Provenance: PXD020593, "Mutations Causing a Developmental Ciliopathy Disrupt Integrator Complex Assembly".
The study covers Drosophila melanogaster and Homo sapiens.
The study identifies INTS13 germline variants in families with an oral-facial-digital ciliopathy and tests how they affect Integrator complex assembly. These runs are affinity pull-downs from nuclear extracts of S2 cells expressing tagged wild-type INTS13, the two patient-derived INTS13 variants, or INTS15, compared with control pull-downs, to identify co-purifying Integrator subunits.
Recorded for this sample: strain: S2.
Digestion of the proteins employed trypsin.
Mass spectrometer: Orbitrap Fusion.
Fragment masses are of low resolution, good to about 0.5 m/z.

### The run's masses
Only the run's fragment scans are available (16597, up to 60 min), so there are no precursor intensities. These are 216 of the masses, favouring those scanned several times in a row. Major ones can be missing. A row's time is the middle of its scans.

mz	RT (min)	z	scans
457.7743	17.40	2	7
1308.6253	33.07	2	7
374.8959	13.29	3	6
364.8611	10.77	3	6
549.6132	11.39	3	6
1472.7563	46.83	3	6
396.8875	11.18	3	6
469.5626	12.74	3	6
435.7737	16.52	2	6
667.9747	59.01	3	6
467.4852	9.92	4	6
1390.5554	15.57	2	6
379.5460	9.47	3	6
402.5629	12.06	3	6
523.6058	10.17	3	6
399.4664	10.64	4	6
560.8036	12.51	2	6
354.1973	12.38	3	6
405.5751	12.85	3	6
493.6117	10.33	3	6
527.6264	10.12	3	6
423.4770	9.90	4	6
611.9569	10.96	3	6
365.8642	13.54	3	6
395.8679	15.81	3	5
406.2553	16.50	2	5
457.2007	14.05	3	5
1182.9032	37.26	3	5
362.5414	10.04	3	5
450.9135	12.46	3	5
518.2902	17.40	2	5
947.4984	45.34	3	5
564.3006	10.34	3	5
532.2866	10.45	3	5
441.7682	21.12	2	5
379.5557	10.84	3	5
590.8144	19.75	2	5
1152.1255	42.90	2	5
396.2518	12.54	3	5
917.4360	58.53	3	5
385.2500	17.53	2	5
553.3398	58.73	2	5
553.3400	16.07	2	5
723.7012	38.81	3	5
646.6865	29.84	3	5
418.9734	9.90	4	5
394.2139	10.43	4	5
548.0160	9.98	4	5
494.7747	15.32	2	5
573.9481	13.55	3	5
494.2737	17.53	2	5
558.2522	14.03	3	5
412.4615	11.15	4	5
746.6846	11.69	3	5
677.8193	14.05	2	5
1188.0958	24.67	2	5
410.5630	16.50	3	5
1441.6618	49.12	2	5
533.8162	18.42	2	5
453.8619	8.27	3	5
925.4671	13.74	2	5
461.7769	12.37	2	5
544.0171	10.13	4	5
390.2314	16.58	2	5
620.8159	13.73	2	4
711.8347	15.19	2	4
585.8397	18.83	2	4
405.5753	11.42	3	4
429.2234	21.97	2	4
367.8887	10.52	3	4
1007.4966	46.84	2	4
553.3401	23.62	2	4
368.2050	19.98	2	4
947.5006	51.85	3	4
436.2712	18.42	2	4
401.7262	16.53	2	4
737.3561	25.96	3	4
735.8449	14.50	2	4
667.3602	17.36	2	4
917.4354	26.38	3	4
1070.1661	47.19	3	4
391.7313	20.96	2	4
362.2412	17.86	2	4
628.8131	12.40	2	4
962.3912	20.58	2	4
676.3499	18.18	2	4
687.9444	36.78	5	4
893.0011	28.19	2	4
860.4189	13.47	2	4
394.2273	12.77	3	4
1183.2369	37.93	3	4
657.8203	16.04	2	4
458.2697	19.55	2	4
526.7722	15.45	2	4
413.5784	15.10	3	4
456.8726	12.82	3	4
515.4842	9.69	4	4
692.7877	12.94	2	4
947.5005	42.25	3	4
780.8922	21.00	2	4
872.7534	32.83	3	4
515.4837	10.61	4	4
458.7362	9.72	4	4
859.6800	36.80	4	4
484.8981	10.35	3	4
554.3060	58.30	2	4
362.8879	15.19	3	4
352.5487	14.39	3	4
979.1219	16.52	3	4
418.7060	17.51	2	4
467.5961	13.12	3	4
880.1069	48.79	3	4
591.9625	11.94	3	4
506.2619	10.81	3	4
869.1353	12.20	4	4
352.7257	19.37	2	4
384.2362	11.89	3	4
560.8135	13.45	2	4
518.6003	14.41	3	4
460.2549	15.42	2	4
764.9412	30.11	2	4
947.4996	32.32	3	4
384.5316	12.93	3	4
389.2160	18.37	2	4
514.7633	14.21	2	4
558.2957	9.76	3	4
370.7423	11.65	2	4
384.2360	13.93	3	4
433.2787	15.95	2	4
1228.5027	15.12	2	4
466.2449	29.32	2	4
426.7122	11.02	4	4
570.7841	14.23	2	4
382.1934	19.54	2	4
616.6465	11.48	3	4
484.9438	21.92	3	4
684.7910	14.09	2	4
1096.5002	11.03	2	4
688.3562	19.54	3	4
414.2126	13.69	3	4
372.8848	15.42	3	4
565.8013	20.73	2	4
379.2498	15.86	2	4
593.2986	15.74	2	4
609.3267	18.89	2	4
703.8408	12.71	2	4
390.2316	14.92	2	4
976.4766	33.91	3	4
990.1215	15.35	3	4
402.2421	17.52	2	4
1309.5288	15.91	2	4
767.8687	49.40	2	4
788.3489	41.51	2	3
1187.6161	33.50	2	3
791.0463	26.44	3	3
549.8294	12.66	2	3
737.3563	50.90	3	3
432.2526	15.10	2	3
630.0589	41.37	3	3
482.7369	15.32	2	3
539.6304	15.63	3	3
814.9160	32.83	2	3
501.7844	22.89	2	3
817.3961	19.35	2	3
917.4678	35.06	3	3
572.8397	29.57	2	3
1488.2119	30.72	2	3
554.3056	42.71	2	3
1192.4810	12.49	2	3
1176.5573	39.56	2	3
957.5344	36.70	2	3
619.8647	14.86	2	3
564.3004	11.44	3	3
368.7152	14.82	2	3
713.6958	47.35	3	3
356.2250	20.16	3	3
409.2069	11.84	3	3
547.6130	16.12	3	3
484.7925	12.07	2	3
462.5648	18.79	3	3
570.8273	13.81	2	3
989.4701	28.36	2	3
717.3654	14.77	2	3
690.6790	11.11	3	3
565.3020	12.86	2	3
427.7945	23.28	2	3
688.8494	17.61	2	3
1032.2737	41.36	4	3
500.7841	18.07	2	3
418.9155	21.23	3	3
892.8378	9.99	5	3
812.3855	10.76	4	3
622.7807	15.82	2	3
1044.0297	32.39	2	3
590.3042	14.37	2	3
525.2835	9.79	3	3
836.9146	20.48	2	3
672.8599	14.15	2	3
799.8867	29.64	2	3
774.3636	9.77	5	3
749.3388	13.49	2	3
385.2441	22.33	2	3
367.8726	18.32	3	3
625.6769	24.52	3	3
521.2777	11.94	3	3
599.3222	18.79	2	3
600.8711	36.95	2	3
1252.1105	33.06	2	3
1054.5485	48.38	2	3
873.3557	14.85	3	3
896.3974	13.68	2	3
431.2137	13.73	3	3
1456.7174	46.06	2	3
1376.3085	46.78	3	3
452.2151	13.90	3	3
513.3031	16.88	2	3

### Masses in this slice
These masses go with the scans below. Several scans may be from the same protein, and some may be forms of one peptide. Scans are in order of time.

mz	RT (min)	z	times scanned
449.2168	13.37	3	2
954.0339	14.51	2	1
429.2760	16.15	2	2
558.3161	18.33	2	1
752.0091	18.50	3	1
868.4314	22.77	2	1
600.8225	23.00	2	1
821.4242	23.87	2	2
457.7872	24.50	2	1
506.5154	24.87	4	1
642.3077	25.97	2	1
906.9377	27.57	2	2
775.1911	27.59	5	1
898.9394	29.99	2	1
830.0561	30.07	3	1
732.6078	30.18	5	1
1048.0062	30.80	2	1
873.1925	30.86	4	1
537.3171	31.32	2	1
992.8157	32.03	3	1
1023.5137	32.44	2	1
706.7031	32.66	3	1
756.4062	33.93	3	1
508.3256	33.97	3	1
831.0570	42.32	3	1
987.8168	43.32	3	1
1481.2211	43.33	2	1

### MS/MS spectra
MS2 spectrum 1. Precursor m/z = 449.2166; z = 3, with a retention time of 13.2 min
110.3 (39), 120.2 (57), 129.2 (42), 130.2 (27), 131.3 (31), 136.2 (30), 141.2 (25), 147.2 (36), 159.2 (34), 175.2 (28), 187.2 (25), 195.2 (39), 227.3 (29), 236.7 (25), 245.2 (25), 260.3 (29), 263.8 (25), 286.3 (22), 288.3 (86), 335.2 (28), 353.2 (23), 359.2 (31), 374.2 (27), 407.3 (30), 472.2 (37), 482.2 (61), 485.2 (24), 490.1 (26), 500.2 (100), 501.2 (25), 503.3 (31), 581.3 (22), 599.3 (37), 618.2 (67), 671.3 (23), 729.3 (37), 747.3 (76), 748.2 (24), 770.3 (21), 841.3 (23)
Ions assigned: 147.2 is y1 +K, 260.3 is y2 +I, 374.2 is y3 +N, 503.3 is y4 +E, 618.2 is y5 +D, 747.3 is y6 +E, 195.2 is b2 +GH, 353.2 is b4 +GT, 500.2 is b5 +F, 599.3 is b6 +V, 485.2 is y4-H2O, 335.2 is b4-H2O, 482.2 is b5-H2O, 581.3 is b6-H2O, 110.3 is imm(H), 120.2 is imm(F), 501.2 is b5 13C, 748.2 is y6 13C
Call: GHGTFVEDENIK [0.99]
Source protein: Exosome complex component RRP4 (Rrp4-RA, M9THE4)

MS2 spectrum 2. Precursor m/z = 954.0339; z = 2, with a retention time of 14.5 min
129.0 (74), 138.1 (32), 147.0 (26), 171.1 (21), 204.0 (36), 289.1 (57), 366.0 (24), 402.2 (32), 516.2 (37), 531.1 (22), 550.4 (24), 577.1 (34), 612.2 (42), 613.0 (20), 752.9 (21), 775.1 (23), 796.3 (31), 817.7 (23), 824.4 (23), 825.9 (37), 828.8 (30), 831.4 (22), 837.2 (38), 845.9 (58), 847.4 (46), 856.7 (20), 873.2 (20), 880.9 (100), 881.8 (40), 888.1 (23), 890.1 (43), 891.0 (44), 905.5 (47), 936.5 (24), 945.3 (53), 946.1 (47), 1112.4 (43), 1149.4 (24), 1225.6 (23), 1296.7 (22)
Ions assigned: 147.0 is y1 +K, 289.1 is y3 +AA, 402.2 is y4 +I, 531.1 is y5 +E, 775.1 is y7 +ED, 825.9 is y15²⁺, 890.1 is y16²⁺ +Q, 612.2 is b5, 796.3 is b7 +AL, 129.0 is y1-H2O, 880.9 is b16²⁺ or y16-H2O²⁺, 945.3 is p-H2O²⁺, 613.0 is b5 13C
Call: KQELIALHAKEDEIAAK [0.99]
Source protein: Large ribosomal subunit protein eL19 (RpL19, P36241)

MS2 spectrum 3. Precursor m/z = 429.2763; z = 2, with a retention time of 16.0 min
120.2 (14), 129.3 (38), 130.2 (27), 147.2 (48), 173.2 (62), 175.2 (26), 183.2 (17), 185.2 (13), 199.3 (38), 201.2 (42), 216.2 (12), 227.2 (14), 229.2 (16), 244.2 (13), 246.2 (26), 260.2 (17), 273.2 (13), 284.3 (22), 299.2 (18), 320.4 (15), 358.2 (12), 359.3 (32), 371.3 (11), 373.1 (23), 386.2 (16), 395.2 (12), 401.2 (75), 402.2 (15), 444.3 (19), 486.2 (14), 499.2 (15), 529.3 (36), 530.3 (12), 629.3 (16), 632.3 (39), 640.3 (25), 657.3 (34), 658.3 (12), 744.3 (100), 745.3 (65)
Ions assigned: 147.2 is y1 +K, 246.2 is y2 +V, 359.3 is y3 +L, 529.3 is y5 +GI, 657.3 is y6 +Q, 744.3 is y7 +S, 201.2 is b2 +LS, 386.2 is b4 +QG, 499.2 is b5 +I, 129.3 is y1-H2O, 229.2 is y2-NH3, 640.3 is y6-NH3, 183.2 is b2-H2O, 173.2 is a2, 530.3 is y5 13C, 658.3 is y6 13C
Call: LSQGILVK [0.99]
Source protein: Exosome complex component RRP4 (Rrp4-RA, M9THE4)

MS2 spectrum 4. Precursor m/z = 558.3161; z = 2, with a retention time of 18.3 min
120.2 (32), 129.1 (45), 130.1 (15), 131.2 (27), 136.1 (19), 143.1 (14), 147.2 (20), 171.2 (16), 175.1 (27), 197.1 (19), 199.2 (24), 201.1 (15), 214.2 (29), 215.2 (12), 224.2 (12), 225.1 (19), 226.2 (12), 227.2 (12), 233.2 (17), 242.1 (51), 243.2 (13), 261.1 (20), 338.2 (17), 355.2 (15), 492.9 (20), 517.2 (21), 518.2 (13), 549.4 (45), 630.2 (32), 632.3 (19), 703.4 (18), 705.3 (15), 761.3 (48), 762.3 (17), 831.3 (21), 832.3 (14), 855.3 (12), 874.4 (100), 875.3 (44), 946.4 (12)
Ions assigned: 147.2 is y1 +K, 261.1 is y2 +N, 630.2 is y6, 761.3 is y7 +M, 874.4 is y8 +L, 242.1 is b2 +QL, 355.2 is b3 +L, 855.3 is b8, 129.1 is y1-H2O, 224.2 is b2-H2O, 225.1 is b2-NH3, 338.2 is b3-NH3, 214.2 is a2, 549.4 is p-H2O²⁺, 762.3 is y7 13C, 875.3 is y8 13C
Call: QLLMAGQINK [0.99]
Source protein: Enhancer of mRNA-decapping protein 4 homolog (Ge-1, Q9VKK1)

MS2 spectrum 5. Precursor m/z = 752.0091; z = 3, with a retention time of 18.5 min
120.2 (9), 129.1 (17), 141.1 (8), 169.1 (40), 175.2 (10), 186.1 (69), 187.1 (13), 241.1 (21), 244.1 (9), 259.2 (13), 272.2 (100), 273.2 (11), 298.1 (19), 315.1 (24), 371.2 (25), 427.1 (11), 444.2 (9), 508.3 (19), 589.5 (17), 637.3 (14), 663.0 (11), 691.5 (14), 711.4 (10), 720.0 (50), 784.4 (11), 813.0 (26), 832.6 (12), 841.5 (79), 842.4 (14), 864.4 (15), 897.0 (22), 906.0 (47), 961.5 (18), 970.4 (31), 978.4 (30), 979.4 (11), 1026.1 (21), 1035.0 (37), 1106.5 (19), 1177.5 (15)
Ions assigned: 175.2 is y1 +R, 272.2 is y2 +P, 371.2 is y3 +V, 508.3 is y4 +H, 637.3 is y5 +E, 864.4 is y7 +LN, 978.4 is y8 +N, 1106.5 is y9 +Q, 1177.5 is y10 +A, 589.5 is y10²⁺, 663.0 is y11²⁺ +F, 691.5 is y12²⁺ +G, 720.0 is y13²⁺ +G, 784.4 is y14²⁺ +E, 813.0 is y15²⁺ +G, 841.5 is y16²⁺ +G, 906.0 is y17²⁺ +E, 970.4 is y18²⁺ +E, 1035.0 is y19²⁺ +E, 186.1 is b2 +GQ, 315.1 is b3 +E, 444.2 is b4 +E, 897.0 is y17-H2O²⁺, 1026.1 is y19-H2O²⁺, 169.1 is b2-NH3, 298.1 is b3-NH3, 427.1 is b4-NH3, 961.5 is y8-NH3 or y18-H2O²⁺, 120.2 is imm(F), 979.4 is y8 13C
Call: GQEEEGGEGGFAQNLNEHVPR [0.99]
Source protein: Exosome complex component RRP4 (Rrp4-RA, M9THE4)

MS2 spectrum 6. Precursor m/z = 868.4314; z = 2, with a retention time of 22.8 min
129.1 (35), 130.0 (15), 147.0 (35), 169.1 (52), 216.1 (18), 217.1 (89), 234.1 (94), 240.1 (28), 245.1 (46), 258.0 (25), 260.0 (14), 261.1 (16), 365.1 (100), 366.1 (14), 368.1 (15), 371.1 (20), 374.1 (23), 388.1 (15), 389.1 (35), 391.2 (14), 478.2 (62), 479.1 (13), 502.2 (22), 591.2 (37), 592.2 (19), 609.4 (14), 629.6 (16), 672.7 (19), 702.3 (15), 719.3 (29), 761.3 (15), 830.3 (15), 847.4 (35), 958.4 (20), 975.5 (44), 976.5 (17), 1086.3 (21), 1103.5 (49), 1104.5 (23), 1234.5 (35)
Ions assigned: 147.0 is y1 +K, 234.1 is y2 +S, 365.1 is y3 +M, 478.2 is y4 +L, 591.2 is y5 +L, 719.3 is y6 +Q, 847.4 is y7 +Q, 975.5 is y8 +Q, 1103.5 is y9 +Q, 1234.5 is y10 +M, 245.1 is b2 +LM, 374.1 is b3 +E, 502.2 is b4 +Q, 761.3 is b6 +MQ, 129.1 is y1-H2O, 216.1 is y2-H2O, 702.3 is y6-NH3, 830.3 is y7-NH3, 958.4 is y8-NH3, 217.1 is a2, 366.1 is y3 13C, 479.1 is y4 13C, 976.5 is y8 13C, 1104.5 is y9 13C
Call: LMEQMQQQQLLMSK [0.99]
Source protein: Kinesin-like protein Klp61F (Klp61F, P46863)

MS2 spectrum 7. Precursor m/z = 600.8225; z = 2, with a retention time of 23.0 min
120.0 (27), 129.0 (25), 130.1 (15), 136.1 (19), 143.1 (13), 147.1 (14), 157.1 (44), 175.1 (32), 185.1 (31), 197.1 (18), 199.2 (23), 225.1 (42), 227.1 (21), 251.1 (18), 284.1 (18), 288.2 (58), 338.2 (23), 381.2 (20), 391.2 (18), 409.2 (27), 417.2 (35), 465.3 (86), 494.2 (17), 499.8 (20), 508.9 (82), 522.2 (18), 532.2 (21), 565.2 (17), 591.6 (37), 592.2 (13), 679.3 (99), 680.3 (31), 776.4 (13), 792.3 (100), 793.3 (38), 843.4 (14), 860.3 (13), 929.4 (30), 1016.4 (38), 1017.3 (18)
Ions assigned: 175.1 is y1 +R, 288.2 is y2 +L, 417.2 is y3 +E, 532.2 is y4 +D, 679.3 is y5 +F, 792.3 is y6 +L, 929.4 is y7 +H, 465.3 is y7²⁺, 1016.4 is y8 +S, 508.9 is y8²⁺, 565.2 is y9²⁺ +L, 185.1 is b2 +AL, 409.2 is b4 +SH, 522.2 is b5 +L, 499.8 is y8-H2O²⁺, 391.2 is b4-H2O, 381.2 is a4, 157.1 is a2 or y1-H2O, 591.6 is p-H2O²⁺, 120.0 is imm(F), 680.3 is y5 13C, 793.3 is y6 13C, 1017.3 is y8 13C
Call: ALSHLFDELR [0.99]
Source protein: Kinesin-like protein Klp61F (Klp61F, P46863)

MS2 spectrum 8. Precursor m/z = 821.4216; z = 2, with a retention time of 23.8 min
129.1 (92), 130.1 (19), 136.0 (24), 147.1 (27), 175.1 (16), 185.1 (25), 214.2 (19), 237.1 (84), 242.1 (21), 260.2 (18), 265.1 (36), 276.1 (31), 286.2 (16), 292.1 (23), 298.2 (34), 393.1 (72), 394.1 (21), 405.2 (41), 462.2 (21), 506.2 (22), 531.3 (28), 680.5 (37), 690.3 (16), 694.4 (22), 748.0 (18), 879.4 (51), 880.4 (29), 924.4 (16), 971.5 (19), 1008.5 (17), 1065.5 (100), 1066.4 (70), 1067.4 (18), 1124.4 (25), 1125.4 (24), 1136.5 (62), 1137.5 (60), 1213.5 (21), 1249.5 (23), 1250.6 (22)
Ions assigned: no assignments
Call: unknown

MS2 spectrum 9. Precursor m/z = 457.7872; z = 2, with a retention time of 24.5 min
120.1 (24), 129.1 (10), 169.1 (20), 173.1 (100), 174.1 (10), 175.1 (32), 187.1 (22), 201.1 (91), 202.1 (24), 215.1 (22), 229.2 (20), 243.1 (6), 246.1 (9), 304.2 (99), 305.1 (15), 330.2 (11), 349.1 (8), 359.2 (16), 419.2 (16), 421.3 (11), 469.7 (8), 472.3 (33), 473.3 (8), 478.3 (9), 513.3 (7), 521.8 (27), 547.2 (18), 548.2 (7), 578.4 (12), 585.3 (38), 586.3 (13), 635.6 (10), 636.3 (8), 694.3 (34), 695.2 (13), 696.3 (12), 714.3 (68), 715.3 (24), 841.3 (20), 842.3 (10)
Ions assigned: 175.1 is y1 +R, 246.1 is y2 +A, 359.2 is y3 +L, 472.3 is y4 +L, 585.3 is y5 +I, 714.3 is y6 +E, 201.1 is b2 +SL, 330.2 is b3 +E, 229.2 is y2-NH3, 173.1 is a2, 473.3 is y4 13C, 586.3 is y5 13C, 715.3 is y6 13C
Call: SLEILLAR [0.99]
Source protein: Enhancer of mRNA-decapping protein 4 homolog (Ge-1, Q9VKK1)

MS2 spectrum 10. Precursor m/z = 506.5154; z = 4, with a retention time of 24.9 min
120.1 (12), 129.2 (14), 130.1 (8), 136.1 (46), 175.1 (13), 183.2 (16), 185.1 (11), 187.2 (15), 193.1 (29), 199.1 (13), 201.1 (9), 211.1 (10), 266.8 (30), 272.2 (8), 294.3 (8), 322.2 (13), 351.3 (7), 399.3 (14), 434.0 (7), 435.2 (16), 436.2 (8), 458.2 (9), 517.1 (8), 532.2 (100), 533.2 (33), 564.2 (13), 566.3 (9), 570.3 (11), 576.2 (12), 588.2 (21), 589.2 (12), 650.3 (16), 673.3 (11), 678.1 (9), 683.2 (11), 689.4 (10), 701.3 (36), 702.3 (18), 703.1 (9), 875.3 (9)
Ions assigned: 175.1 is y1 +R, 322.2 is y2 +F, 435.2 is y3 +I, 532.2 is y4 +P, 266.8 is y4²⁺, 517.1 is b4, 588.2 is b5 +A, 701.3 is b6 +I, 351.3 is b6²⁺, 683.2 is b6-H2O, 434.0 is b8-H2O²⁺, 566.3 is b10-H2O²⁺, 673.3 is a6, 570.3 is b5-H2O or y9²⁺, 120.1 is imm(F), 136.1 is imm(Y), 533.2 is y4 13C, 702.3 is b6 13C
Call: EHLHAIPSYTDNLPIFR [0.99]
Source protein: LD40415p (Dmel\CG14005, Q9VMM4)

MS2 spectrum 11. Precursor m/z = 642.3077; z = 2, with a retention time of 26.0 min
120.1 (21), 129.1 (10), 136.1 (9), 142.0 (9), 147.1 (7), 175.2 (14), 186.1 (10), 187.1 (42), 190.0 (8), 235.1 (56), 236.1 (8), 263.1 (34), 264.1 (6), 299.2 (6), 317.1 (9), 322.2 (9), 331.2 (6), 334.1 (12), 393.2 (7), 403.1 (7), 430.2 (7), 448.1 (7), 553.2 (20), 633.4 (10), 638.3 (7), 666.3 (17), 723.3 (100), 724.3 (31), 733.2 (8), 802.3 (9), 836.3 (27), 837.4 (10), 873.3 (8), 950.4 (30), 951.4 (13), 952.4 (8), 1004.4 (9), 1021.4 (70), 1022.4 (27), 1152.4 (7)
Ions assigned: 175.2 is y1 +R, 322.2 is y2 +F, 393.2 is y3 +A, 553.2 is y4 +C[Carbamidomethyl], 666.3 is y5 +L, 723.3 is y6 +G, 836.3 is y7 +L, 950.4 is y8 +N, 1021.4 is y9 +A, 1152.4 is y10 +M, 263.1 is b2 +MM, 334.1 is b3 +A, 448.1 is b4 +N, 1004.4 is y9-NH3, 317.1 is b3-NH3, 430.2 is b4-H2O, 873.3 is b8-H2O, 235.1 is a2, 633.4 is p-H2O²⁺, 120.1 is imm(F), 724.3 is y6 13C, 837.4 is y7 13C, 951.4 is y8 13C, 1022.4 is y9 13C
Call: MMANLGLC[Carbamidomethyl]AFR [0.99]
Source protein: Eukaryotic translation initiation factor 3 subunit C (eIF3c, A1ZAX1)

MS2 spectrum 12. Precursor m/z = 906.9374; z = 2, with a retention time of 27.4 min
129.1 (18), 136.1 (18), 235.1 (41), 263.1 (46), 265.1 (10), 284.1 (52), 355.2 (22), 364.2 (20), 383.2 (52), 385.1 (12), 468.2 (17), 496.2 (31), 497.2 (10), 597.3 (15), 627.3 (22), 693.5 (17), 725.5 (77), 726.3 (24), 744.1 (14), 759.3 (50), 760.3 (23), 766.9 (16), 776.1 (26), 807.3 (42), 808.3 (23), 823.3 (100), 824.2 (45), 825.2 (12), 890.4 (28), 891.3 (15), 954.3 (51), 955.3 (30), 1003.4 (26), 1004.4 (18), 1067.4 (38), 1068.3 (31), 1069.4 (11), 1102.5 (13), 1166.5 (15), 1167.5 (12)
Ions assigned: 597.3 is y5, 726.3 is y6 +E, 823.3 is y7 +P, 954.3 is y8 +M, 1067.4 is y9 +L, 1166.5 is y10 +V, 725.5 is y13²⁺ +PGE, 776.1 is y14²⁺ +T, 263.1 is b2 +VY, 364.2 is b3 +T, 766.9 is y14-H2O²⁺, 235.1 is a2, 136.1 is imm(Y), 824.2 is y7 13C, 955.3 is y8 13C, 1068.3 is y9 13C, 1167.5 is y10 13C
Call: VYTPGEVLMPEAGFM[Oxidation]R [0.98]
Source protein: Exosome complex component RRP4 (Rrp4-RA, M9THE4)

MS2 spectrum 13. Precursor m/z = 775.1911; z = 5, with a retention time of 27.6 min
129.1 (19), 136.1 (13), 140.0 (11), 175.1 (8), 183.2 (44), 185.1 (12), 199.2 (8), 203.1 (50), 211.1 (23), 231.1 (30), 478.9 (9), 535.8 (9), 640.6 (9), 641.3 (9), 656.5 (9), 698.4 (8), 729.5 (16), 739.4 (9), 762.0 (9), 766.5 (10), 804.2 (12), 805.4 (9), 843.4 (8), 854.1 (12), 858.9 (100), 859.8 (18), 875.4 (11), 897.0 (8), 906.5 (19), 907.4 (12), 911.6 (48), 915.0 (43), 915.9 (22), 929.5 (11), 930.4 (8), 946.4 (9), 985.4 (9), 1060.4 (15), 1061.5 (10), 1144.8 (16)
Ions assigned: 175.1 is y1 +R, 804.2 is y6, 875.4 is y7 +A, 946.4 is y8 +A, 1060.4 is y9 +N, 766.5 is y13²⁺, 915.0 is y16²⁺ +PTV, 858.9 is y22³⁺, 897.0 is y23³⁺ +L, 985.4 is y25³⁺ +HQ, 1144.8 is y29³⁺, 231.1 is b2 +TE, 203.1 is a2, 136.1 is imm(Y), 1061.5 is y9 13C
Call: TEPLPDEHHQLVNIEYKPTVTQLENAASHYLER [0.90]
Source protein: LD40415p (Dmel\CG14005, Q9VMM4)

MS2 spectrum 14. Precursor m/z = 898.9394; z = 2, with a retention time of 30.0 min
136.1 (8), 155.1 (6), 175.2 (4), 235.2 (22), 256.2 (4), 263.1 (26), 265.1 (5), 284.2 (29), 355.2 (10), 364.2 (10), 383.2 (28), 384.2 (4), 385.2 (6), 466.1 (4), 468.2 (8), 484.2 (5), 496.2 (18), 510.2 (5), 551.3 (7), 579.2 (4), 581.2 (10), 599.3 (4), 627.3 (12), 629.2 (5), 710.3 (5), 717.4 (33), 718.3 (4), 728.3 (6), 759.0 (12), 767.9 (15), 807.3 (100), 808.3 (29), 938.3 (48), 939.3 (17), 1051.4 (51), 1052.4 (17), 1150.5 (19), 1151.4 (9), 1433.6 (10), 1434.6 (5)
Compared with scan 12, this peptide measures about 16.00 Da lighter. The peaks in common include scan 12's b2 and b3. Moved by the same mass: scan 12's y5 to 581.2, y6 to 710.3, y7 to 807.3, y8 to 938.3, y9 to 1051.4.
Ions assigned: 175.2 is y1 +R, 510.2 is y4 +GFM, 581.2 is y5 +A, 710.3 is y6 +E, 807.3 is y7 +P, 938.3 is y8 +M, 1051.4 is y9 +L, 1150.5 is y10 +V, 1433.6 is y13 +PGE, 717.4 is y13²⁺, 767.9 is y14²⁺ +T, 263.1 is b2 +VY, 364.2 is b3 +T, 759.0 is y14-H2O²⁺, 629.2 is b6-H2O, 728.3 is b7-H2O, 235.2 is a2, 136.1 is imm(Y), 808.3 is y7 13C, 939.3 is y8 13C, 1052.4 is y9 13C, 1151.4 is y10 13C, 1434.6 is y13 13C
Call: VYTPGEVLMPEAGFMR [0.99]
Source protein: Exosome complex component RRP4 (Rrp4-RA, M9THE4)

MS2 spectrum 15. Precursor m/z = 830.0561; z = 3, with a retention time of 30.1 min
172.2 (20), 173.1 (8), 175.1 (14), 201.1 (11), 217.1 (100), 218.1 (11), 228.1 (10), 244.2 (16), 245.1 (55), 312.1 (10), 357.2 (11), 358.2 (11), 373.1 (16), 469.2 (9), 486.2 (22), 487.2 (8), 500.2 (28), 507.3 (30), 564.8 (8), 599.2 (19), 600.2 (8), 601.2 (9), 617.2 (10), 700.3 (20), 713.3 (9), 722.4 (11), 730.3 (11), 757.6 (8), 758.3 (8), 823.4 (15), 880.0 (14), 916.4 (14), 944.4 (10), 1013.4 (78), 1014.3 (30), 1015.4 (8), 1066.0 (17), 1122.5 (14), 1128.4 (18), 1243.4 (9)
Ions assigned: 175.1 is y1 +R, 312.1 is y2 +H, 500.2 is y4 +GM, 599.2 is y5 +V, 700.3 is y6 +T, 916.4 is y8 +SE, 1013.4 is y9 +P, 507.3 is y9²⁺, 1128.4 is y10 +D, 564.8 is y10²⁺, 1243.4 is y11 +D, 722.4 is y13²⁺ +SL, 757.6 is y14²⁺ +A, 823.4 is y15²⁺ +M, 880.0 is y16²⁺ +L, 944.4 is y17²⁺ +E, 1066.0 is y19²⁺ +NE, 1122.5 is y20²⁺ +I, 245.1 is b2 +MI, 601.2 is b5 +INE, 730.3 is b6 +E, 217.1 is a2, 713.3 is b6-NH3 or y13-H2O²⁺, 600.2 is y5 13C, 1014.3 is y9 13C
Call: MIINEELMASLDDPSETVGMHR [0.99]
Source protein: Eukaryotic translation initiation factor 3 subunit C (eIF3c, A1ZAX1)

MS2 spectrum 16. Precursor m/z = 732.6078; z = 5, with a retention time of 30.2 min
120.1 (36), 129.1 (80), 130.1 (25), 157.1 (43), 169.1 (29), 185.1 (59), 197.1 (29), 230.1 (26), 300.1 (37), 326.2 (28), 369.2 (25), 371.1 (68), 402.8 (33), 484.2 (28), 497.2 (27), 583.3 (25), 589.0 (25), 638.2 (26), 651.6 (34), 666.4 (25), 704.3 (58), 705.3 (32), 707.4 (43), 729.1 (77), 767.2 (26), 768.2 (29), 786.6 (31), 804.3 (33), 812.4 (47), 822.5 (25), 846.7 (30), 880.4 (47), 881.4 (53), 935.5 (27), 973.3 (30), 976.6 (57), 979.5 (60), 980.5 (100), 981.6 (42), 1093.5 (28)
Ions assigned: no assignments
Call: no confident match

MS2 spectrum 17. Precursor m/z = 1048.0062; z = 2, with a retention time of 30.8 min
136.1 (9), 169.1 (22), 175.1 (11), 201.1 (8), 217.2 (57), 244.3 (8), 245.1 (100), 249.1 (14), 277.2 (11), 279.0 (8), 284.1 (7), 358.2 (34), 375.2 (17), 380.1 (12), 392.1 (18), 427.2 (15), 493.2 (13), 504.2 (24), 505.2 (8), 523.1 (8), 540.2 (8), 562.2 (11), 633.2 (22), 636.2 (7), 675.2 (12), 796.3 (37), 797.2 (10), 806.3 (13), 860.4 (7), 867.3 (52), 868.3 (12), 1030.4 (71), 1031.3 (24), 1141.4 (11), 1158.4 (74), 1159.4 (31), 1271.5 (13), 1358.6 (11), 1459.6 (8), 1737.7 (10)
Ions assigned: 175.1 is y1 +R, 375.2 is y3 +SL, 504.2 is y4 +E, 633.2 is y5 +E, 796.3 is y6 +Y, 867.3 is y7 +A, 1030.4 is y8 +Y, 1158.4 is y9 +Q, 1271.5 is y10 +I, 1358.6 is y11 +S, 1459.6 is y12 +T, 1737.7 is y14 +YD, 245.1 is b2 +LM, 358.2 is b3 +I, 636.2 is b5 +YD, 1141.4 is y9-NH3, 860.4 is y14-H2O²⁺, 806.3 is b7-H2O, 217.2 is a2, 493.2 is a4, 136.1 is imm(Y), 505.2 is y4 13C, 797.2 is y6 13C, 868.3 is y7 13C, 1031.3 is y8 13C, 1159.4 is y9 13C
Call: LMIYDTSIQYAYEESLR [0.99]
Source protein: Exosome complex component RRP4 (Rrp4-RA, M9THE4)

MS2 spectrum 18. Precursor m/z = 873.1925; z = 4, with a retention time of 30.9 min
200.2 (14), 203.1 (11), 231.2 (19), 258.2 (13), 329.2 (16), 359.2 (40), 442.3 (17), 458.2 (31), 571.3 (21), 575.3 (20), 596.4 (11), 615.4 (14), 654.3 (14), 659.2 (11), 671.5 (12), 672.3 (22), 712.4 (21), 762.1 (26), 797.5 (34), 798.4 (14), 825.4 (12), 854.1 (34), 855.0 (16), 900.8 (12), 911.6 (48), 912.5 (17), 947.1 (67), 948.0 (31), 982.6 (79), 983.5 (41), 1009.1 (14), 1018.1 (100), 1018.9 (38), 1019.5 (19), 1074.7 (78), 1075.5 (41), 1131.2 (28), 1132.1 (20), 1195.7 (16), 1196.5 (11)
Ions assigned: 575.3 is y5, 712.4 is y6 +H, 825.4 is y7 +L, 596.4 is y10²⁺ +THQ, 762.1 is y13²⁺ +TDD, 854.1 is y15²⁺ +LA, 911.6 is y16²⁺ +D, 947.1 is y17²⁺ +A, 982.6 is y18²⁺ +A, 1018.1 is y19²⁺ +A, 1074.7 is y20²⁺ +L, 1131.2 is y21²⁺ +I, 1195.7 is y22²⁺ +E, 231.2 is b2 +TE, 359.2 is b3 +Q, 458.2 is b4 +V, 571.3 is b5 +L, 672.3 is b6 +T, 615.4 is b11²⁺, 1009.1 is y19-H2O²⁺, 654.3 is b6-H2O, 203.1 is a2, 797.5 is y22³⁺ or y14²⁺
Call: TEQVLTTQAQEILAAADLATDDTHQLHGTIER [0.99]
Source protein: Kinesin-like protein Klp61F (Klp61F, P46863)

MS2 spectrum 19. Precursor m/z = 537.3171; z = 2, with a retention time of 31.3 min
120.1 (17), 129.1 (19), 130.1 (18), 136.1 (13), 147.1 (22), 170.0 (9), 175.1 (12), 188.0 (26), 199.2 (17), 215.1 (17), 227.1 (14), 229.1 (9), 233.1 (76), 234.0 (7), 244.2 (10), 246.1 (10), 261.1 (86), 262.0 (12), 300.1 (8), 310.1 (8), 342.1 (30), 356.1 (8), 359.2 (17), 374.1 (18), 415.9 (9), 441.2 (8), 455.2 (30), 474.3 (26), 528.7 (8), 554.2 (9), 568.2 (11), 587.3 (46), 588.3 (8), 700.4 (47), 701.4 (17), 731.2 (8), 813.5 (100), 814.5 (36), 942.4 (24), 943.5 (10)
Ions assigned: 147.1 is y1 +K, 246.1 is y2 +V, 359.2 is y3 +L, 474.3 is y4 +D, 587.3 is y5 +I, 700.4 is y6 +L, 813.5 is y7 +L, 942.4 is y8 +E, 261.1 is b2 +ME, 374.1 is b3 +L, 129.1 is y1-H2O, 229.1 is y2-NH3, 356.1 is b3-H2O, 233.1 is a2, 588.3 is y5 13C, 701.4 is y6 13C, 814.5 is y7 13C, 943.5 is y8 13C
Call: MELLIDLVK [0.99]
Source protein: Enhancer of mRNA-decapping protein 4 homolog (Ge-1, Q9VKK1)

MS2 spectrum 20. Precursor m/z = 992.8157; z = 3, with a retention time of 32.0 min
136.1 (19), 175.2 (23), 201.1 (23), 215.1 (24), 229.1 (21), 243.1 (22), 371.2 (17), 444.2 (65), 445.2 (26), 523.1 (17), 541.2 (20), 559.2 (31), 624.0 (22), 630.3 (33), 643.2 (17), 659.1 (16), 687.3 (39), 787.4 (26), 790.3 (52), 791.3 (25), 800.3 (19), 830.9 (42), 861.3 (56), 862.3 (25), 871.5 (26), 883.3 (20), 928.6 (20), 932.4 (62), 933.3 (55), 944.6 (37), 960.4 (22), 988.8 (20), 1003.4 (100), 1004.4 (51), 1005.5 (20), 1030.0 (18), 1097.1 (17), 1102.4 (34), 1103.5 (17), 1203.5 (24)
Ions assigned: 175.2 is y1 +R, 444.2 is y4 +GLV, 559.2 is y5 +D, 630.3 is y6 +A, 790.3 is y7 +C[Carbamidomethyl], 861.3 is y8 +A, 932.4 is y9 +A, 1003.4 is y10 +A, 1102.4 is y11 +V, 787.4 is y16²⁺, 830.9 is y17²⁺ +S, 243.1 is b2 +IE, 687.3 is b6, 800.3 is b7 +I, 541.2 is y5-H2O, 883.3 is b8-H2O, 215.1 is a2, 1203.5 is y12 or b11, 445.2 is y4 13C, 791.3 is y7 13C, 862.3 is y8 13C, 1004.4 is y10 13C, 1103.5 is y11 13C
Call: IEEDSLITC[Carbamidomethyl]AALSPDGTTVAAAC[Carbamidomethyl]ADGLVR [0.99]
Source protein: Enhancer of mRNA-decapping protein 4 homolog (Ge-1, Q9VKK1)

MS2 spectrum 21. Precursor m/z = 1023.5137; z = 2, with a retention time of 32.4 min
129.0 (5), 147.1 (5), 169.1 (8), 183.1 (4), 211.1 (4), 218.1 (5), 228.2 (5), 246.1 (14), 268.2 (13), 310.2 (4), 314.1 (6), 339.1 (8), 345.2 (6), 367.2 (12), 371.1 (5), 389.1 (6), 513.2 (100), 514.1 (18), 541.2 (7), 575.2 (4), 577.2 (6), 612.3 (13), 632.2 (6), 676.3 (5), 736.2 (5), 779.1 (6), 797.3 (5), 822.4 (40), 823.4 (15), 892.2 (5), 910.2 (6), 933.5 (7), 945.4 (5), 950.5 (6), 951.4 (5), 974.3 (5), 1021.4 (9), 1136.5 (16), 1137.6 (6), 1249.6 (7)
Ions assigned: 147.1 is y1 +K, 246.1 is y2 +V, 345.2 is y3 +V, 513.2 is y5 +PA, 612.3 is y6 +V, 822.4 is y8 +PL, 950.5 is y9 +Q, 1021.4 is y10 +A, 1136.5 is y11 +D, 1249.6 is y12 +L, 389.1 is b4, 910.2 is b8, 129.0 is y1-H2O, 228.2 is y2-H2O, 933.5 is y9-NH3, 314.1 is b3-H2O, 371.1 is b4-H2O, 632.2 is b6-H2O, 779.1 is b7-H2O, 892.2 is b8-H2O, 514.1 is y5 13C, 823.4 is y8 13C, 1137.6 is y11 13C
Call: DSEGC[Carbamidomethyl]TFLDAQPLVPAVVK [0.99]
Source protein: LD40415p (Dmel\CG14005, Q9VMM4)

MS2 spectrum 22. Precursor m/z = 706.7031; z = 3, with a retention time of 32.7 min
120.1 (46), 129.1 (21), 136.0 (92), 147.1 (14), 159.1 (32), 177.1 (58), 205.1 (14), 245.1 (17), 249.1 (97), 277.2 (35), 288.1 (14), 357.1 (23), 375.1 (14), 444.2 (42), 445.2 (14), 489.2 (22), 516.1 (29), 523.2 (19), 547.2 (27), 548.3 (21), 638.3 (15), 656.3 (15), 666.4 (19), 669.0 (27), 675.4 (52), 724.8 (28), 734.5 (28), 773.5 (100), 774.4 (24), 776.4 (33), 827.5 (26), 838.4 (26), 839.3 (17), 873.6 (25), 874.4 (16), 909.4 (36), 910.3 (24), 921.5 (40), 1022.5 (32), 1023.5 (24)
Ions assigned: 147.1 is y1 +K, 523.2 is y4 +TFK, 638.3 is y5 +D, 838.4 is y7 +SL, 909.4 is y8 +A, 1022.5 is y9 +L, 669.0 is y13²⁺, 734.5 is y14²⁺ +M, 827.5 is y15²⁺ +W, 921.5 is y17²⁺ +ST, 277.2 is b2 +LY, 129.1 is y1-H2O, 675.4 is b13-H2O²⁺, 249.1 is a2, 120.1 is imm(F), 136.0 is imm(Y), 159.1 is imm(W), 910.3 is y8 13C, 1023.5 is y9 13C
Call: LYSTWMGGSILASLDTFKK [0.99]
Source protein: Actin-related protein 1 (Arp1, P45889)

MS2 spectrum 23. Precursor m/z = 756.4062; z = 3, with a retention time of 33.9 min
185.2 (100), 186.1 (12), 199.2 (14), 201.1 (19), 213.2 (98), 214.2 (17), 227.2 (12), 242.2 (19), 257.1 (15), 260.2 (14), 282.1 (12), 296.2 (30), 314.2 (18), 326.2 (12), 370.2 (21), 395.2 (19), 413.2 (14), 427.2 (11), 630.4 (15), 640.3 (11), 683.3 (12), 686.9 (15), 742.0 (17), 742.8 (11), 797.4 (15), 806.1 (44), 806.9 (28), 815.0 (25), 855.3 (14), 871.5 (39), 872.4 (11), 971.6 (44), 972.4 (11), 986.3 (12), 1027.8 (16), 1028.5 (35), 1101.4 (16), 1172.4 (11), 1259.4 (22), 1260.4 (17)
Ions assigned: 260.2 is y2 +LK, 640.3 is y5 +HNE, 855.3 is y7 +TN, 986.3 is y8 +M, 1101.4 is y9 +D, 1172.4 is y10 +A, 1259.4 is y11 +S, 630.4 is y11²⁺, 686.9 is y12²⁺ +I, 815.0 is y14²⁺ +QQ, 871.5 is y15²⁺ +I, 971.6 is y17²⁺ +SL, 1028.5 is y18²⁺ +L, 213.2 is b2 +VL, 326.2 is b3 +L, 413.2 is b4 +S, 242.2 is y2-H2O, 395.2 is b4-H2O, 185.2 is a2, 1260.4 is y11 13C
Call: VLLSLIQQISADMTNHNELK [0.99]
Source protein: Enhancer of mRNA-decapping protein 4 homolog (Ge-1, Q9VKK1)

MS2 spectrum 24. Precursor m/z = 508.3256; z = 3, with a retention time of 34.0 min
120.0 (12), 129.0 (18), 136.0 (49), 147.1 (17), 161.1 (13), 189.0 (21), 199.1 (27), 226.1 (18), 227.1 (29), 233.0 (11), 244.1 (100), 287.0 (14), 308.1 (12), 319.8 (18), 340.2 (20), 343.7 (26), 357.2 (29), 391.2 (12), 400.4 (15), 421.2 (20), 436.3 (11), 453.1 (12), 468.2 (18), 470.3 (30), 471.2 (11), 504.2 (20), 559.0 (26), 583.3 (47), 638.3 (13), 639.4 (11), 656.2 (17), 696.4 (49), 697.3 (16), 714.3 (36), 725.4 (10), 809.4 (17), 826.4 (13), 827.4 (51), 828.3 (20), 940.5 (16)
Ions assigned: 147.1 is y1 +K, 244.1 is y2 +P, 357.2 is y3 +L, 470.3 is y4 +L, 583.3 is y5 +L, 696.4 is y6 +L, 559.0 is y10²⁺, 504.2 is b4, 714.3 is b6 +PL, 827.4 is b7 +L, 940.5 is b8 +L, 129.0 is y1-H2O, 226.1 is y2-H2O, 809.4 is b7-H2O or y7, 136.0 is imm(Y), 471.2 is y4 13C, 697.3 is y6 13C, 828.3 is b7 13C
Call: YDKPPLLLLLLPK [0.99]
Source protein: Tyrosine-protein kinase hopscotch (hop, Q24592)

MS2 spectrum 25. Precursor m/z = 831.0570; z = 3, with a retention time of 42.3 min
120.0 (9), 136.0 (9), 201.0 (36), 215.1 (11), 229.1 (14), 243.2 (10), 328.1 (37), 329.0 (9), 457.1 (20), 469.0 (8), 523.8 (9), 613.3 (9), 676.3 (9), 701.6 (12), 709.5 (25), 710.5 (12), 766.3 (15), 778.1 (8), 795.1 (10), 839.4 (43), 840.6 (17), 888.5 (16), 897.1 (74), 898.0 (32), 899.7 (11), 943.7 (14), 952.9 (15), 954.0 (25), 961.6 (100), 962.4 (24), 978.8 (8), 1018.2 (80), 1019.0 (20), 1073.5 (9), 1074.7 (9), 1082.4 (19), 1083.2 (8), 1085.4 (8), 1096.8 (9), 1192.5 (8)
Ions assigned: 709.5 is y11²⁺, 766.3 is y12²⁺ +I, 839.4 is y13²⁺ +F, 897.1 is y14²⁺ +D, 961.6 is y15²⁺ +E, 1018.2 is y16²⁺ +L, 1082.4 is y17²⁺ +E, 328.1 is b3 +C[Pyro-carbamidomethyl]LA, 457.1 is b4 +E, 1073.5 is y17-H2O²⁺, 229.1 is a2 or b4²⁺, 120.0 is imm(F)
Call: C[Pyro-carbamidomethyl]LAELEDFINEVWEDREGRK [0.40]; anything else [0.60]
Source protein: Eukaryotic translation initiation factor 3 subunit C (eIF3c, A1ZAX1), if the peptide is right

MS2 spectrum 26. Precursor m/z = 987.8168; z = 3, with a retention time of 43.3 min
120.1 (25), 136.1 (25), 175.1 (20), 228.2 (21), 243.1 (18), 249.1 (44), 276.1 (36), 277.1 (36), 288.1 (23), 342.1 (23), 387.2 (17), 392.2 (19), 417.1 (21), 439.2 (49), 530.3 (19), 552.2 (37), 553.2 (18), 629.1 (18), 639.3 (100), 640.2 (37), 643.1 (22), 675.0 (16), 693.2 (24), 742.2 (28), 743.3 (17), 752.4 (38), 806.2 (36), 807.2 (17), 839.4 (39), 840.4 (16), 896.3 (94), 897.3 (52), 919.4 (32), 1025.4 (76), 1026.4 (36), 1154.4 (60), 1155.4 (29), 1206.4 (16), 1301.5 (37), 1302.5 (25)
Ions assigned: 175.1 is y1 +R, 276.1 is y2 +T, 439.2 is y3 +Y, 552.2 is y4 +L, 639.3 is y5 +S, 752.4 is y6 +L, 839.4 is y7 +S, 896.3 is y8 +G, 1025.4 is y9 +E, 1154.4 is y10 +E, 1301.5 is y11 +F, 277.1 is b2 +YL, 392.2 is b3 +D, 693.2 is b6 +EGD, 806.2 is b7 +L, 919.4 is b8 +I, 1206.4 is b11 +SAE, 249.1 is a2, 120.1 is imm(F), 136.1 is imm(Y), 553.2 is y4 13C, 640.2 is y5 13C, 807.2 is b7 13C, 840.4 is y7 13C, 897.3 is y8 13C, 1026.4 is y9 13C, 1155.4 is y10 13C, 1302.5 is y11 13C
Call: YLDEGDLISAEVQNIFEEGSLSLYTR [0.99]
Source protein: Exosome complex component RRP4 (Rrp4-RA, M9THE4)

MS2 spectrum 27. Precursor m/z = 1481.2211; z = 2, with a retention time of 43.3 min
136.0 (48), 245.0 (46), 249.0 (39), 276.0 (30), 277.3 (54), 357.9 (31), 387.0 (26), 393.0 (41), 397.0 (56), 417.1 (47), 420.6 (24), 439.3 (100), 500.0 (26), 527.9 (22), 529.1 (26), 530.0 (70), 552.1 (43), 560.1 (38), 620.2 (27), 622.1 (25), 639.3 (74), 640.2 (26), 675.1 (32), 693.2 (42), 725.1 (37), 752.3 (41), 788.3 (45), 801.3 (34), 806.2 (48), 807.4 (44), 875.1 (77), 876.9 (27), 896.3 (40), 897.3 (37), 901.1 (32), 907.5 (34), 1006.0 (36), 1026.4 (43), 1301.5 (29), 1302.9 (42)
The same neutral mass as scan 26, in a different charge state and at about the same time. Recurring here: that scan's b7, y2, y3, y4, y5, y6, y8 and y11.
Ions assigned: 276.0 is y2 +TR, 439.3 is y3 +Y, 552.1 is y4 +L, 639.3 is y5 +S, 752.3 is y6 +L, 896.3 is y8 +GS, 1301.5 is y11 +FEE, 277.3 is b2 +YL, 693.2 is b6, 806.2 is b7 +L, 622.1 is y5-NH3, 560.1 is b5-H2O, 675.1 is b6-H2O, 788.3 is b7-H2O, 249.0 is a2, 640.2 is y5 13C
Call: YLDEGDLISAEVQNIFEEGSLSLYTR [0.90]
Source protein: Exosome complex component RRP4 (Rrp4-RA, M9THE4)

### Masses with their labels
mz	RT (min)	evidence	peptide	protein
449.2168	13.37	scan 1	GHGTFVEDENIK	Rrp4-RA
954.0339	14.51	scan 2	KQELIALHAKEDEIAAK	RpL19
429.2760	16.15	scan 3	LSQGILVK	Rrp4-RA
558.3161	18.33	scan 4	QLLMAGQINK	Ge-1
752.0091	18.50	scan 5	GQEEEGGEGGFAQNLNEHVPR	Rrp4-RA
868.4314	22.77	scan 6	LMEQMQQQQLLMSK	Klp61F
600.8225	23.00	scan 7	ALSHLFDELR	Klp61F
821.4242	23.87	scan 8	unknown	-
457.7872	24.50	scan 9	SLEILLAR	Ge-1
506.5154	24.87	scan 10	EHLHAIPSYTDNLPIFR	LD40415p (Q9VMM4)
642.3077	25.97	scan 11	MMANLGLC[Carbamidomethyl]AFR	eIF3c
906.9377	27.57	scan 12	VYTPGEVLMPEAGFM[Oxidation]R	Rrp4-RA
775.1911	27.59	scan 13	TEPLPDEHHQLVNIEYKPTVTQLENAASHYLER	LD40415p (Q9VMM4)
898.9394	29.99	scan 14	VYTPGEVLMPEAGFMR	Rrp4-RA
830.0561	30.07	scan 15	MIINEELMASLDDPSETVGMHR	eIF3c
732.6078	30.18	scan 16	unknown	-
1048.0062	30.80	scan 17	LMIYDTSIQYAYEESLR	Rrp4-RA
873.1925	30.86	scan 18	TEQVLTTQAQEILAAADLATDDTHQLHGTIER	Klp61F
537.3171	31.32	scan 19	MELLIDLVK	Ge-1
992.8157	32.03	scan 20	IEEDSLITC[Carbamidomethyl]AALSPDGTTVAAAC[Carbamidomethyl]ADGLVR	Ge-1
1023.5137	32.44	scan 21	DSEGC[Carbamidomethyl]TFLDAQPLVPAVVK	LD40415p (Q9VMM4)
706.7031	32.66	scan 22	LYSTWMGGSILASLDTFKK	Arp1
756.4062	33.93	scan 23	VLLSLIQQISADMTNHNELK	Ge-1
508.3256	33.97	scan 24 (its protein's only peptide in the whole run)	YDKPPLLLLLLPK	hop (rests on one peptide)
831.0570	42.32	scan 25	C[Pyro-carbamidomethyl]LAELEDFINEVWEDREGRK (only a guess)	eIF3c, if the peptide is right
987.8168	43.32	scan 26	YLDEGDLISAEVQNIFEEGSLSLYTR	Rrp4-RA
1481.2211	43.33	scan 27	YLDEGDLISAEVQNIFEEGSLSLYTR	Rrp4-RA

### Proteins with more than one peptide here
- Scans 1, 3, 5, 12, 14, 17, 26 and 27: 6 peptides of Exosome complex component RRP4 (Rrp4-RA, M9THE4). These scans cover residues 50-77, 158-183, 190-197, 234-254 and 275-291 of its 319 residues.
- Scans 4, 9, 19, 20 and 23: 5 peptides of Enhancer of mRNA-decapping protein 4 homolog (Ge-1, Q9VKK1). These scans cover residues 308-336, 898-906, 1177-1184, 1224-1233 and 1271-1290 of its 1354 residues.
- Scans 6, 7 and 18: 3 peptides of Kinesin-like protein Klp61F (Klp61F, P46863). These scans cover residues 137-146, 492-523 and 629-642 of its 1066 residues.
- Scans 10, 13 and 21: 3 peptides of LD40415p (Dmel\CG14005, Q9VMM4). These scans cover residues 26-42 and 144-195 of its 317 residues.
- Scans 11 and 15: 2 peptides of Eukaryotic translation initiation factor 3 subunit C (eIF3c, A1ZAX1). These scans cover residues 578-588 and 791-812 of its 910 residues. Scan 25 may belong here too.